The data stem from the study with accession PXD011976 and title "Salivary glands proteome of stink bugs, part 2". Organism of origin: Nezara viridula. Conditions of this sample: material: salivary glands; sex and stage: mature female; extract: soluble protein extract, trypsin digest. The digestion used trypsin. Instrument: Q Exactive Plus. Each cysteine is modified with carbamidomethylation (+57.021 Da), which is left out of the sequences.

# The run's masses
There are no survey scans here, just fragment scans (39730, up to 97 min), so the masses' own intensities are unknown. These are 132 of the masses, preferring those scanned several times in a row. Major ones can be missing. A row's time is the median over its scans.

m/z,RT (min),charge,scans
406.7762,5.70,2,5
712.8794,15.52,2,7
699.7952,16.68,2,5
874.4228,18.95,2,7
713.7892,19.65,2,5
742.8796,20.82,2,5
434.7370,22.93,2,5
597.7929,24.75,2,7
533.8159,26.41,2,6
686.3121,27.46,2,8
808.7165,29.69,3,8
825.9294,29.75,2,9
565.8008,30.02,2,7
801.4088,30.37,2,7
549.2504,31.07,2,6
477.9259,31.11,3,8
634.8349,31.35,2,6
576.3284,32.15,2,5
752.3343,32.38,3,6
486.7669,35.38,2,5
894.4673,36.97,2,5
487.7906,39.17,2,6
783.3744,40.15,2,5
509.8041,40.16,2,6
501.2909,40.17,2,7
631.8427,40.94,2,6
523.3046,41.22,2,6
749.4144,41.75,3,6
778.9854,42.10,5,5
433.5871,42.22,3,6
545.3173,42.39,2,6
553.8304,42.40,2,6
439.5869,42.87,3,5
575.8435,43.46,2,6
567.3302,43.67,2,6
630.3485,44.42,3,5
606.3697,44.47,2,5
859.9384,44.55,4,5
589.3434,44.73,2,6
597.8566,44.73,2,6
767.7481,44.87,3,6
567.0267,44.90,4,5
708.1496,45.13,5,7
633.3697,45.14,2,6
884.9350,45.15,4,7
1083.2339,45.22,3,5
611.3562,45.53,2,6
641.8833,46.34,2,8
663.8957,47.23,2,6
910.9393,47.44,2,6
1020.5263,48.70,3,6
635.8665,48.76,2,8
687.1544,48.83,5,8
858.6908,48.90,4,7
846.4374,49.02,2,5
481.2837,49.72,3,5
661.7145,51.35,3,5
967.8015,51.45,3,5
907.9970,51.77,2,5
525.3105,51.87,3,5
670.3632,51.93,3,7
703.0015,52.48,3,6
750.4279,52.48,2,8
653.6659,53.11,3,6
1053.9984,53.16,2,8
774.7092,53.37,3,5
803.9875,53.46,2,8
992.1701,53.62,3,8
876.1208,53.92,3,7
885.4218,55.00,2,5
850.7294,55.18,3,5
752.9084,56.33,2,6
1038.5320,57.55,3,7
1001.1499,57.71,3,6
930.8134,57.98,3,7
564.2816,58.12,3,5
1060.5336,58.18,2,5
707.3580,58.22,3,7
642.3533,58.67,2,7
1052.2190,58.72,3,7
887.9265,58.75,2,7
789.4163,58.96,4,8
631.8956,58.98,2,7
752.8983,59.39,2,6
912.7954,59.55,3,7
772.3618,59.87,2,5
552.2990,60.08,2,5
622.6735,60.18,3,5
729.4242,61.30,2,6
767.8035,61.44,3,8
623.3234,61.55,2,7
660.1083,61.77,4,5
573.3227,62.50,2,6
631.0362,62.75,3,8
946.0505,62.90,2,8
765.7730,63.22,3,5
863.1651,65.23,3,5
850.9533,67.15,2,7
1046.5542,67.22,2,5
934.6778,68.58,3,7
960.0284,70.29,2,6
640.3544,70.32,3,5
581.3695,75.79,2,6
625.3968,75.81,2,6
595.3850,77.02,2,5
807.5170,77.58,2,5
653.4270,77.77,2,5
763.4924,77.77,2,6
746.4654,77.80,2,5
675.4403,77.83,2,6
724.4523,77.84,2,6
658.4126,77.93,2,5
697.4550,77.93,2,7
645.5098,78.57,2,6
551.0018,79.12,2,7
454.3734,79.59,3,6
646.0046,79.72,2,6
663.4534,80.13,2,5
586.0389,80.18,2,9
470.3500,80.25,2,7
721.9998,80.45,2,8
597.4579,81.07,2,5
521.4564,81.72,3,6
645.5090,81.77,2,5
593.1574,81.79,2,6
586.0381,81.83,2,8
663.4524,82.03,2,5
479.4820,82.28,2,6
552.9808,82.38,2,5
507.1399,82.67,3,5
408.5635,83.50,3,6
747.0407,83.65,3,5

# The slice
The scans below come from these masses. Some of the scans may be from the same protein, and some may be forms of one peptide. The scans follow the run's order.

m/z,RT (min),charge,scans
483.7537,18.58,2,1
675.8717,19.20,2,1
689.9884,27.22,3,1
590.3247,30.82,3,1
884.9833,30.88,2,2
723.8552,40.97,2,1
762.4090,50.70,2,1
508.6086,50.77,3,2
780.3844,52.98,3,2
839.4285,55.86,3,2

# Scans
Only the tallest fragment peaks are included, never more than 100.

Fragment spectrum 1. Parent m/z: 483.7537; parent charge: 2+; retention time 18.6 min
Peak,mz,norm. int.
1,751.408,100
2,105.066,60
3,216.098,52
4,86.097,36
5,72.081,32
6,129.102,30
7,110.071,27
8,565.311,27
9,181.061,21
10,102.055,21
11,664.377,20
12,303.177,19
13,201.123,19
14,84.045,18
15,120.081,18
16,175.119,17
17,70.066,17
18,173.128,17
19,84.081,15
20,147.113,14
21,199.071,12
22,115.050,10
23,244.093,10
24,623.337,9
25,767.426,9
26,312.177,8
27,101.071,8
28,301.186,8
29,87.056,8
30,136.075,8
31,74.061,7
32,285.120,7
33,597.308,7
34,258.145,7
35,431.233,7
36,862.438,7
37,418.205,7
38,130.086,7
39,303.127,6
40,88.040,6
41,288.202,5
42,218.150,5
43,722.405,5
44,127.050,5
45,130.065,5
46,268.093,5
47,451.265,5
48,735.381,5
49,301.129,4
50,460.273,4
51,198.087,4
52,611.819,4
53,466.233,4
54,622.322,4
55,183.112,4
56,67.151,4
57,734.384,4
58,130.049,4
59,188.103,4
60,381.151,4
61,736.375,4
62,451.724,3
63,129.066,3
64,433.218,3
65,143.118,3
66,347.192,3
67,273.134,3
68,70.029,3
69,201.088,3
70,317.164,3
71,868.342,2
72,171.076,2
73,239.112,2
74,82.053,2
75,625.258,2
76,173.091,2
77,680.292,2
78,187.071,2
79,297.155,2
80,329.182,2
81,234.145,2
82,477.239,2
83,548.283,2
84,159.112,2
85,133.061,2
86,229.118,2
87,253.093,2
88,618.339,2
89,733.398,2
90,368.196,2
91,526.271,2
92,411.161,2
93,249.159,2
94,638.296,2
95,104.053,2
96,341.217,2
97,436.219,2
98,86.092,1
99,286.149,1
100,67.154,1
Ranking:
  SQSVNYLR	99%
From: Charged multivesicular body protein 1b (NEZAVI_LOCUS870, A0A9P0E201)
Assigned peaks:
mz,ion
72.081,immonium V
84.045,immonium Q-NH3
86.097,immonium L/I
87.056,immonium N
101.071,immonium Q
136.075,immonium Y
175.119,y1
188.103,a2
198.087,b2-H2O
199.071,b2-NH3
216.098,b2
285.120,b3-H2O
288.202,y2
303.127,b3
431.233,y7-H2O++
451.265,y3
548.283,y4-NH3
565.311,y4
664.377,y5
733.398,y6-H2O
734.384,y6-NH3
751.408,y6
862.438,y7-NH3

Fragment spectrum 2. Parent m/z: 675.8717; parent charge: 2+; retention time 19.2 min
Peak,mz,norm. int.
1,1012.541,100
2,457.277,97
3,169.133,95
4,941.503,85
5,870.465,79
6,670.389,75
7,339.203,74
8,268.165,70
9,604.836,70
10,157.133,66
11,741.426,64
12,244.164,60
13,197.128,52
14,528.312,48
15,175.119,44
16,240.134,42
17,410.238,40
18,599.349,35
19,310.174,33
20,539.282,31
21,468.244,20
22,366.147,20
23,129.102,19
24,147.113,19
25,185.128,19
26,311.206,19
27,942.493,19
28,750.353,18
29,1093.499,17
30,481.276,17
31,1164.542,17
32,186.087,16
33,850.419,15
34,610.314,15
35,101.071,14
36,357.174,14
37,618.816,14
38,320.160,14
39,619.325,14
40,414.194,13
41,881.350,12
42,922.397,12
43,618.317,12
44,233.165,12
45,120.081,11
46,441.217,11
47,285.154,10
Ranking:
  AAPVAAEAAAAPAAAK	99%
From: 60S acidic ribosomal protein P0 (NEZAVI_LOCUS7673, A0A9P0MH07)
Assigned peaks:
mz,ion
129.102,y1-H2O
147.113,y1
169.133,internal-PV-CO
197.128,internal-PV
240.134,b3
268.165,internal-APV
285.154,internal-AAAA
311.206,a4
339.203,b4
410.238,b5
457.277,y5
468.244,internal-PVAAE
481.276,b6
528.312,y6
539.282,internal-PVAAEA
599.349,y7
604.836,y14++
610.314,b7
670.389,y8
741.426,y9
870.465,y10
941.503,y11
1012.541,y12

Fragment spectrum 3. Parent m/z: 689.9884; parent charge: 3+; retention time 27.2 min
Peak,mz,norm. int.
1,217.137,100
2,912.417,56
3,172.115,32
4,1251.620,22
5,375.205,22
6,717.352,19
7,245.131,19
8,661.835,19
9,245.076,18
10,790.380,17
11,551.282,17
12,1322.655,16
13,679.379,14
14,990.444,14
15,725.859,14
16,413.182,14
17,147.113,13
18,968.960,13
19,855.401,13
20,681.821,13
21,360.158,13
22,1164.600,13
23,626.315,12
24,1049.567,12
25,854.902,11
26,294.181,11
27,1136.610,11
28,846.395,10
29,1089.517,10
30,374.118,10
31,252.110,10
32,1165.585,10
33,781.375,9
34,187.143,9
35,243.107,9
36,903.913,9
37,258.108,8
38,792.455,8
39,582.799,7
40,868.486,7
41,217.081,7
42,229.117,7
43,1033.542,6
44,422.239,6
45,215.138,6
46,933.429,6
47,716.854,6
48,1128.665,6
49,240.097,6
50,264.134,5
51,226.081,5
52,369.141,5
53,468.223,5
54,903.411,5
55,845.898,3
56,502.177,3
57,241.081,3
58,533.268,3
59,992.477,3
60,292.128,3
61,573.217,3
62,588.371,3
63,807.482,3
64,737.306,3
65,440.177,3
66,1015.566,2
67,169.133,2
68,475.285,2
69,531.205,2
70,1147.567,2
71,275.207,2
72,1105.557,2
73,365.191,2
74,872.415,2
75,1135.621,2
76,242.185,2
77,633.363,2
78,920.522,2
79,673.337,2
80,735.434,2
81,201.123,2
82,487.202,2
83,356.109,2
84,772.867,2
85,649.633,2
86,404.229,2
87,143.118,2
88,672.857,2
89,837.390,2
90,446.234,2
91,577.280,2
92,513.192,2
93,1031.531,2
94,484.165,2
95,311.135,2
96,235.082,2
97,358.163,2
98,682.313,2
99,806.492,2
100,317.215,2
Ranking: not identified

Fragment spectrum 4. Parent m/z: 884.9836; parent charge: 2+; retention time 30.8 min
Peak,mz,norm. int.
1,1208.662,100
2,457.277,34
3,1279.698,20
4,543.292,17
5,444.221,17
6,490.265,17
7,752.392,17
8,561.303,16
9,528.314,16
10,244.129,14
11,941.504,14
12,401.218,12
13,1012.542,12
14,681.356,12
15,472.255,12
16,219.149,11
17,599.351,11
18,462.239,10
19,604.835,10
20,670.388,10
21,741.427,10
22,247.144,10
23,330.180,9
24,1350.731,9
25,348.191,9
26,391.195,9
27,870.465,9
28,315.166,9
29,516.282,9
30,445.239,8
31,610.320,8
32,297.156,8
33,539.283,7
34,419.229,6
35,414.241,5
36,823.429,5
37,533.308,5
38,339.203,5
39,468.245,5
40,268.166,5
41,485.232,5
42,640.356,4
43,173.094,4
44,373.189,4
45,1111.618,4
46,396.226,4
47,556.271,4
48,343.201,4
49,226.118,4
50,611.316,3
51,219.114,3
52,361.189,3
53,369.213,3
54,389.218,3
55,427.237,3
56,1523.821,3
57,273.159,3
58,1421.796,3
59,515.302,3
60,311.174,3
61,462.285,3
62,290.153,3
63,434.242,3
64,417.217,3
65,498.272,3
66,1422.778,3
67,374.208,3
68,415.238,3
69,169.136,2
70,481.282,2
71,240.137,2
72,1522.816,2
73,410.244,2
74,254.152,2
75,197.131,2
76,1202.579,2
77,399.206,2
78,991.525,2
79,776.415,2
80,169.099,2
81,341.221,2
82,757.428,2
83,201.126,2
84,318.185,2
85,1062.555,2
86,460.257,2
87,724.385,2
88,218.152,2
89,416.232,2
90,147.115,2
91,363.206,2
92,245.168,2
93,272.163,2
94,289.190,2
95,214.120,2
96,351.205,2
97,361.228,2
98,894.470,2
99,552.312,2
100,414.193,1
Against scan 2, this peptide measures about 418.22 Da heavier. Shared peaks include scan 2's y6, y7, y8, y9, y10, y11, y12 and y14++. Moved by the same mass: scan 2's b4 to 757.428 (b8 here).
Ranking:
  FVTAAAPVAAEAAAAPAAAK	99%
From: 60S acidic ribosomal protein P0 (NEZAVI_LOCUS7673, A0A9P0MH07)
Assigned peaks:
mz,ion
147.115,y1
169.099,internal-AP
201.126,y2-NH3
214.120,internal-AAA
218.152,y2
219.149,a2
226.118,internal-TAA-H2O
244.129,internal-TAA
247.144,b2
268.166,internal-APV
272.163,y3-NH3
289.190,y3
315.166,internal-TAAA
330.180,b3-H2O
339.203,internal-AAPV
343.201,y4-NH3
348.191,b3
401.218,b4-H2O
419.229,b4
457.277,y5
468.245,internal-PVAAE
472.255,b5-H2O
490.265,b5
528.314,y6
533.308,a6
539.283,internal-PVAAEA
543.292,b6-H2O
561.303,b6
599.351,y7
604.835,y14++
640.356,y15++
670.388,y8
741.427,y9
757.428,b8
870.465,y10
941.504,y11
1012.542,y12
1111.618,y13
1208.662,y14
1279.698,y15
1350.731,y16
1522.816,y18
1523.821,y18 isotope

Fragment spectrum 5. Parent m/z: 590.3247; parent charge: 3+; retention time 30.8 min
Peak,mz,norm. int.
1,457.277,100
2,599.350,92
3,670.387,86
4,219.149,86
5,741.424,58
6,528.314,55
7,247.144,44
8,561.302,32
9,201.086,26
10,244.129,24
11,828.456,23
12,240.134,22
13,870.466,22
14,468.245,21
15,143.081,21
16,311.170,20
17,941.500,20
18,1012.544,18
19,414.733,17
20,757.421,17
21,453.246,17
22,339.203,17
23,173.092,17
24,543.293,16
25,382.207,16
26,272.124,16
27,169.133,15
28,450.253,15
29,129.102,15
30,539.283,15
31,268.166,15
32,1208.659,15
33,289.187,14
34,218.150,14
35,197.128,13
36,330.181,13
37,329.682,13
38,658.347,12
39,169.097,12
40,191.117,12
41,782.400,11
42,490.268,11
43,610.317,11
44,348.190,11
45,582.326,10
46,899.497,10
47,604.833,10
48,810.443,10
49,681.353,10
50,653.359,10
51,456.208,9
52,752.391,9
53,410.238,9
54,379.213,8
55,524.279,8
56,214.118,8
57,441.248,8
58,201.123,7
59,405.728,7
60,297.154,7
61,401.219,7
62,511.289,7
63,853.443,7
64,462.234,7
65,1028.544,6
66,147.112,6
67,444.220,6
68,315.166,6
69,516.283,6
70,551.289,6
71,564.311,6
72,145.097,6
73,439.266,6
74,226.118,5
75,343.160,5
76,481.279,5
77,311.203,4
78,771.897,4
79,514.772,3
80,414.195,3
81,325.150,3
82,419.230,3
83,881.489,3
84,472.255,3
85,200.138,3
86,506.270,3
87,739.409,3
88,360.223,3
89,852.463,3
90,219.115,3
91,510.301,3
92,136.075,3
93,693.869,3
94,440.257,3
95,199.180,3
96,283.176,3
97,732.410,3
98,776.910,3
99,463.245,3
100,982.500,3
The same neutral mass as scan 4, at another charge and at about the same time. Shared peaks include scan 4's y7, y8, y9, y10, y11, y12, y14 and y14++.
Ranking:
  FVTAAAPVAAEAAAAPAAAK	99%
From: 60S acidic ribosomal protein P0 (NEZAVI_LOCUS7673, A0A9P0MH07)
Assigned peaks:
mz,ion
129.102,y1-H2O
143.081,internal-AA
145.097,y3++
147.112,y1
169.097,internal-AP
169.133,internal-PV-CO
173.092,internal-TA
197.128,internal-PV
200.138,y2-H2O
201.086,internal-AE
201.123,y2-NH3
214.118,internal-AAA
218.150,y2
219.149,a2
226.118,internal-TAA-H2O
240.134,internal-AAP
244.129,internal-TAA
247.144,b2
268.166,internal-APV
272.124,internal-AAE
289.187,y3
311.170,internal-AAAP
315.166,internal-TAAA
330.181,b3-H2O
339.203,internal-AAPV
343.160,internal-AAEA
348.190,b3
360.223,y4
401.219,b4-H2O
419.230,b4
457.277,y5
468.245,internal-PVAAE
472.255,b5-H2O
490.268,b5
511.289,y6-NH3
528.314,y6
539.283,internal-PVAAEA
543.293,b6-H2O
561.302,b6
582.326,y7-NH3
599.350,y7
604.833,y14++
653.359,y8-NH3
658.347,b7
670.387,y8
739.409,b8-H2O
741.424,y9
757.421,b8
810.443,b9-H2O
828.456,b9
852.463,y10-H2O
853.443,y10-NH3
870.466,y10
881.489,b10-H2O
899.497,b10
941.500,y11
1012.544,y12
1028.544,b11
1208.659,y14

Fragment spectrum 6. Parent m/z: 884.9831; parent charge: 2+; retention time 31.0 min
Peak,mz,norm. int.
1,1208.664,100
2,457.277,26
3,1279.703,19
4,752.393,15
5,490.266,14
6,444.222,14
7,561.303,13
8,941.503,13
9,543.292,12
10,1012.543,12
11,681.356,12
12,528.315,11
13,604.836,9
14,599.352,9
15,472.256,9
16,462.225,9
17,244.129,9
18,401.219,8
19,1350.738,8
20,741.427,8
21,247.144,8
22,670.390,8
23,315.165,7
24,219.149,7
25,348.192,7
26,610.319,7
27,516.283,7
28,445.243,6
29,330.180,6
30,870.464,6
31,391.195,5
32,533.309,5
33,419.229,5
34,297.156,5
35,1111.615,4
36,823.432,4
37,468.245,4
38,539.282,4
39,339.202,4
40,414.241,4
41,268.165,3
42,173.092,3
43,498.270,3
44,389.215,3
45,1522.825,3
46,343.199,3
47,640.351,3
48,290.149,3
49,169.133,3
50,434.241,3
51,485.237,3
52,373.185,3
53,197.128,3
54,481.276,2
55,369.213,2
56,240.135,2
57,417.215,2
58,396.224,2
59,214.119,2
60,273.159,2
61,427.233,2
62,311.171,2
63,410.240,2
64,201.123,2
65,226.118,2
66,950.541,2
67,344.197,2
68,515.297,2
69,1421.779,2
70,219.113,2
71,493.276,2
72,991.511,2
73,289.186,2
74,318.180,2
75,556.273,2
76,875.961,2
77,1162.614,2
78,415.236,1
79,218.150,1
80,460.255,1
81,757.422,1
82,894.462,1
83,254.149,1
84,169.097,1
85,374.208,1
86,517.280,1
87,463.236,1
Same neutral mass as scan 5, at another charge and at about the same time. Recurring here: that scan's y7, y8, y9, y10, y11, y12, y14 and y14++.
Ranking:
  FVTAAAPVAAEAAAAPAAAK	99%
From: 60S acidic ribosomal protein P0 (NEZAVI_LOCUS7673, A0A9P0MH07)
Assigned peaks:
mz,ion
169.097,internal-AP
169.133,internal-PV-CO
173.092,internal-TA
197.128,internal-PV
201.123,y2-NH3
214.119,internal-AAA
218.150,y2
219.149,a2
226.118,internal-TAA-H2O
240.135,internal-AAP
244.129,internal-TAA
247.144,b2
268.165,internal-APV
289.186,y3
311.171,internal-AAAP
315.165,internal-TAAA
330.180,b3-H2O
339.202,internal-AAPV
343.199,y4-NH3
348.192,b3
401.219,b4-H2O
419.229,b4
457.277,y5
468.245,internal-PVAAE
472.256,b5-H2O
490.266,b5
528.315,y6
533.309,a6
539.282,internal-PVAAEA
543.292,b6-H2O
561.303,b6
599.352,y7
604.836,y14++
640.351,y15++
670.390,y8
741.427,y9
757.422,b8
870.464,y10
941.503,y11
1012.543,y12
1111.615,y13
1208.664,y14
1279.703,y15
1350.738,y16
1421.779,y17
1522.825,y18

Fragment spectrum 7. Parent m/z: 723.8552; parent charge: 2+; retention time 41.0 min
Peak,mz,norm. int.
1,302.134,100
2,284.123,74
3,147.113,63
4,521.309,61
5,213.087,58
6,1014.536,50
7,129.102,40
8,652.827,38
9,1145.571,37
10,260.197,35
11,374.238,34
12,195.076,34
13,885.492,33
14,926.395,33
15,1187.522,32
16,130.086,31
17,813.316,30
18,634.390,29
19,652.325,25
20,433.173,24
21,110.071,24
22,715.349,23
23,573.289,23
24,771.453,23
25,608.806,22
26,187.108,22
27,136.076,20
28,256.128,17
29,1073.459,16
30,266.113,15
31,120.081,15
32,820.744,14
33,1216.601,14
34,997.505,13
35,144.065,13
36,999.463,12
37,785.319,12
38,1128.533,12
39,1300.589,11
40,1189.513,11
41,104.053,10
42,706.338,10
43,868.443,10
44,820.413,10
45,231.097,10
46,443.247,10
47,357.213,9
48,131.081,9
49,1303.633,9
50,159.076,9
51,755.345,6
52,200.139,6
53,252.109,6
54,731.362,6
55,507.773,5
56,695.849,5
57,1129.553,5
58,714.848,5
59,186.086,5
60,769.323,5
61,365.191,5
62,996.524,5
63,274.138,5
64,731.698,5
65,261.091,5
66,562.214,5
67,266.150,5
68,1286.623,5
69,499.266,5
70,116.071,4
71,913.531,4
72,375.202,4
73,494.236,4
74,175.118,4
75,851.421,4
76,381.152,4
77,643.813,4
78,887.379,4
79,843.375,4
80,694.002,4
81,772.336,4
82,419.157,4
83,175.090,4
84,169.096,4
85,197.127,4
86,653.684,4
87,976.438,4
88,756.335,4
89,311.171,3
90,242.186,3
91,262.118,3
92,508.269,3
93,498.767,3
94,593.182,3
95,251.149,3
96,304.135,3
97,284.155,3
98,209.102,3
Ranking:
  [Acetyl]-TSAMENHLFNLK	99%
From: Charged multivesicular body protein 1b (NEZAVI_LOCUS870, A0A9P0E201)
Assigned peaks:
mz,ion
104.053,immonium M
110.071,immonium H
116.071,a1
120.081,immonium F
129.102,y1-H2O
130.086,y1-NH3
131.081,internal-SA-CO
144.065,b1
147.113,y1
159.076,internal-SA
213.087,b2-H2O
231.097,b2
242.186,y2-H2O
251.149,internal-HL
252.109,internal-NH
260.197,y2
261.091,internal-ME
262.118,internal-FN
274.138,a3
284.123,b3-H2O
302.134,b3
357.213,y3-NH3
365.191,internal-NHL
374.238,y3
375.202,internal-LFN
381.152,internal-ENH
419.157,internal-SAME
433.173,b4
443.247,y7++
494.236,internal-ENHL
498.767,y8-H2O++
499.266,y8-NH3++
507.773,y8++
521.309,y4
562.214,b5
573.289,y9++
608.806,y10++
634.390,y5
643.813,y11-NH3++
652.325,y11++
652.827,y11++ isotope
714.848,p-H2O++
715.349,p-NH3++
771.453,y6
785.319,a7
813.316,b7
885.492,y7
926.395,b8
996.524,y8-H2O
997.505,y8-NH3
1014.536,y8
1073.459,b9
1128.533,y9-NH3
1145.571,y9
1187.522,b10
1216.601,y10
1286.623,y11-NH3
1300.589,b11
1303.633,y11

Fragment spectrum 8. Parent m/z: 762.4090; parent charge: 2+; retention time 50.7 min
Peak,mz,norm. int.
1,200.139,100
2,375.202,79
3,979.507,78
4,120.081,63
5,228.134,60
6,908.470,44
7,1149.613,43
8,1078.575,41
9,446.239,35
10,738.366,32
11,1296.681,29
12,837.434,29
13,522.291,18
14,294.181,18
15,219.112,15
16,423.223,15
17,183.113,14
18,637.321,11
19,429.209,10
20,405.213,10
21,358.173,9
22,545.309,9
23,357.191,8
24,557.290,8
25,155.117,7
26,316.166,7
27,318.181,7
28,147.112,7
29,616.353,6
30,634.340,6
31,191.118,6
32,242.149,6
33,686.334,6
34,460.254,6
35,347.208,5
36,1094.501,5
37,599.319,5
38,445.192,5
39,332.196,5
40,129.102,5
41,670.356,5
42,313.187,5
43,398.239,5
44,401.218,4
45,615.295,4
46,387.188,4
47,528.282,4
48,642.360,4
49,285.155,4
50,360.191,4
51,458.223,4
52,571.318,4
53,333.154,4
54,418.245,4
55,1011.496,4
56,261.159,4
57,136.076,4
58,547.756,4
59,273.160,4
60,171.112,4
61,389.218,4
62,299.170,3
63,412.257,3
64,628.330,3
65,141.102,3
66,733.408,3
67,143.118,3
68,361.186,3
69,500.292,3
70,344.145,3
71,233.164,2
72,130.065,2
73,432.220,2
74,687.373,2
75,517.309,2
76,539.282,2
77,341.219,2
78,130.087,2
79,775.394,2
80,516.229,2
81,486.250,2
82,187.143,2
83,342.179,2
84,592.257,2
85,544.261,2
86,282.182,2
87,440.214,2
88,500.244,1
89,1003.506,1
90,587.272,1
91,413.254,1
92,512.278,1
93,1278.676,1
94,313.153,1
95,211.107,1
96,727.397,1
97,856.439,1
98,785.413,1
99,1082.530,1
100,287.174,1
Ranking:
  NLFAVAAVTDVEFK	99%
From: 60S acidic ribosomal protein P0 (NEZAVI_LOCUS7673, A0A9P0MH07)
Assigned peaks:
mz,ion
120.081,immonium F
129.102,y1-H2O
130.087,y1-NH3
143.118,internal-AV-CO
147.112,y1
171.112,internal-AV
191.118,internal-FA-CO
200.139,a2
211.107,b2-NH3
219.112,internal-FA
228.134,b2
233.164,internal-LF-CO
242.149,internal-AVA
261.159,internal-LF
294.181,y2
313.187,internal-AVAA
318.181,internal-FAV
332.196,internal-LFA
341.219,internal-VAAV
344.145,internal-DVE
347.208,a3
357.191,b3-H2O
358.173,b3-NH3
375.202,b3
387.188,internal-AVTD
389.218,internal-FAVA
405.213,y3-H2O
418.245,a4
423.223,y3
429.209,b4-NH3
445.192,internal-TDVE
446.239,b4
517.309,a5
522.291,y4
528.282,b5-NH3
545.309,b5
599.319,b6-NH3
637.321,y5
670.356,b7-NH3
738.366,y6
837.434,y7
908.470,y8
979.507,y9
1078.575,y10
1149.613,y11
1278.676,y12-H2O
1296.681,y12

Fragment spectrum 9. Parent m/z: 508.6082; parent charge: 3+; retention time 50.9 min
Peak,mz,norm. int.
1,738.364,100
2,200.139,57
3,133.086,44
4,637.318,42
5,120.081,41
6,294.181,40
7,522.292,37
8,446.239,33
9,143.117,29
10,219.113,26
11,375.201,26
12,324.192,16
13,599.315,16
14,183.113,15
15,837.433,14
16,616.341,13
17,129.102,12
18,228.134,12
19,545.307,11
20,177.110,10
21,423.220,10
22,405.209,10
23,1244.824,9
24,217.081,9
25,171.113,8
The same neutral mass as scan 8, at another charge and at about the same time. The peaks in common include scan 8's b4, b5, y2, y3, y4, y5, y6 and y7.
Ranking:
  NLFAVAAVTDVEFK	99%
From: 60S acidic ribosomal protein P0 (NEZAVI_LOCUS7673, A0A9P0MH07)
Assigned peaks:
mz,ion
120.081,immonium F
129.102,y1-H2O
143.117,internal-AV-CO
171.113,internal-AV
200.139,a2
217.081,internal-TD
219.113,internal-FA
228.134,b2
294.181,y2
375.201,b3
405.209,y3-H2O
423.220,y3
446.239,b4
522.292,y4
545.307,b5
599.315,b6-NH3
616.341,b6
637.318,y5
738.364,y6
837.433,y7

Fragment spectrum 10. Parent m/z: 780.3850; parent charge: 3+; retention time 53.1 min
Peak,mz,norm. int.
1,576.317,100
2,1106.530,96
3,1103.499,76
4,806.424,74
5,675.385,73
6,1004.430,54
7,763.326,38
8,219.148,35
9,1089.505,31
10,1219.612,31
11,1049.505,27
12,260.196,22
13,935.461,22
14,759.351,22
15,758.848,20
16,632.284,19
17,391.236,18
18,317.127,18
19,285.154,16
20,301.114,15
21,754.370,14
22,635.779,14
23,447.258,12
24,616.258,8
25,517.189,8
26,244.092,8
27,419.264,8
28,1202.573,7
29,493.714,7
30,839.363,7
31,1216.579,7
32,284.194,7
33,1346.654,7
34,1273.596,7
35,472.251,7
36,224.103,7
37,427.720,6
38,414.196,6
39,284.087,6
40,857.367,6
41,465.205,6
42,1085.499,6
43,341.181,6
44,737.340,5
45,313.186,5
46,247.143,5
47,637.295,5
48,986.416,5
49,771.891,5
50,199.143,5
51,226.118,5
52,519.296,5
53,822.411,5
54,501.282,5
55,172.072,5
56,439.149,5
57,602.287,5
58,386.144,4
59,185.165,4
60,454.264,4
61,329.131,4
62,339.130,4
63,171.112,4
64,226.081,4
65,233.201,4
Ranking: no confident match

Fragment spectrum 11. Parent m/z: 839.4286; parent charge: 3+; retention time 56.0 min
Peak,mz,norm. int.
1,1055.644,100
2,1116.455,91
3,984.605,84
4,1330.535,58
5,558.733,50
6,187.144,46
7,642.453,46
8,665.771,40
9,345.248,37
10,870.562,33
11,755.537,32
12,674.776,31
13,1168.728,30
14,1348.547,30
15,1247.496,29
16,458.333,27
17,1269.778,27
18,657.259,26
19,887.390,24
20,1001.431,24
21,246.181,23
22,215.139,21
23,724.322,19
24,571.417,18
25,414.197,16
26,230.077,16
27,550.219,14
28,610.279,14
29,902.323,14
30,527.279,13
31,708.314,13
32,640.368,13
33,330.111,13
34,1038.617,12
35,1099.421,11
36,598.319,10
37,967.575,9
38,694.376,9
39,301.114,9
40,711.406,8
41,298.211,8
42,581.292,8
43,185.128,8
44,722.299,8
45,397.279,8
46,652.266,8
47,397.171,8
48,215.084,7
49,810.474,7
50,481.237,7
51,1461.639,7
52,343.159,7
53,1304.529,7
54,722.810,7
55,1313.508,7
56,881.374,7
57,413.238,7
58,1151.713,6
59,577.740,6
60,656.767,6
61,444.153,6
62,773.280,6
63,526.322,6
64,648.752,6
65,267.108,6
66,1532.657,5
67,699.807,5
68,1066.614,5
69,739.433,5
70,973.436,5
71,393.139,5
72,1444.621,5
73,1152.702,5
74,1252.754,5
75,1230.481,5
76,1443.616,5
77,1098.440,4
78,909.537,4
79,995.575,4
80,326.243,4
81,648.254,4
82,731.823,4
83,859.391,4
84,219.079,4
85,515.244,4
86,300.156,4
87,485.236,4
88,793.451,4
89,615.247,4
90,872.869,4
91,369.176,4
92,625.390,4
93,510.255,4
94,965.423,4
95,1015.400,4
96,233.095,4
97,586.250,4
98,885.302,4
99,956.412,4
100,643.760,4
Ranking: unassigned

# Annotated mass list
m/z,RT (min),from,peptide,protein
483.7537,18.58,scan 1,SQSVNYLR,Charged multivesicular body protein 1b (A0A9P0E201)
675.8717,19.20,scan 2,AAPVAAEAAAAPAAAK,60S acidic ribosomal protein P0 (A0A9P0MH07)
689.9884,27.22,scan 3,no label,-
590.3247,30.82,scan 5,FVTAAAPVAAEAAAAPAAAK,60S acidic ribosomal protein P0 (A0A9P0MH07)
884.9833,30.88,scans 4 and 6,FVTAAAPVAAEAAAAPAAAK,60S acidic ribosomal protein P0 (A0A9P0MH07)
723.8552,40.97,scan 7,[Acetyl]-TSAMENHLFNLK,Charged multivesicular body protein 1b (A0A9P0E201)
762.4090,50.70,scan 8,NLFAVAAVTDVEFK,60S acidic ribosomal protein P0 (A0A9P0MH07)
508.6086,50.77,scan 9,NLFAVAAVTDVEFK,60S acidic ribosomal protein P0 (A0A9P0MH07)
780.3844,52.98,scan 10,no label,-
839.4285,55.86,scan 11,no label,-

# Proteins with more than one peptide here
- Scans 1 and 7: 2 peptides of Charged multivesicular body protein 1b (NEZAVI_LOCUS870, A0A9P0E201). These scans cover residues 2-13 and 61-68 of its 199 residues.
- Scans 2, 4, 5, 6, 8 and 9: 3 peptides of 60S acidic ribosomal protein P0 (NEZAVI_LOCUS7673, A0A9P0MH07). These scans cover residues 247-260 and 275-294 of its 315 residues.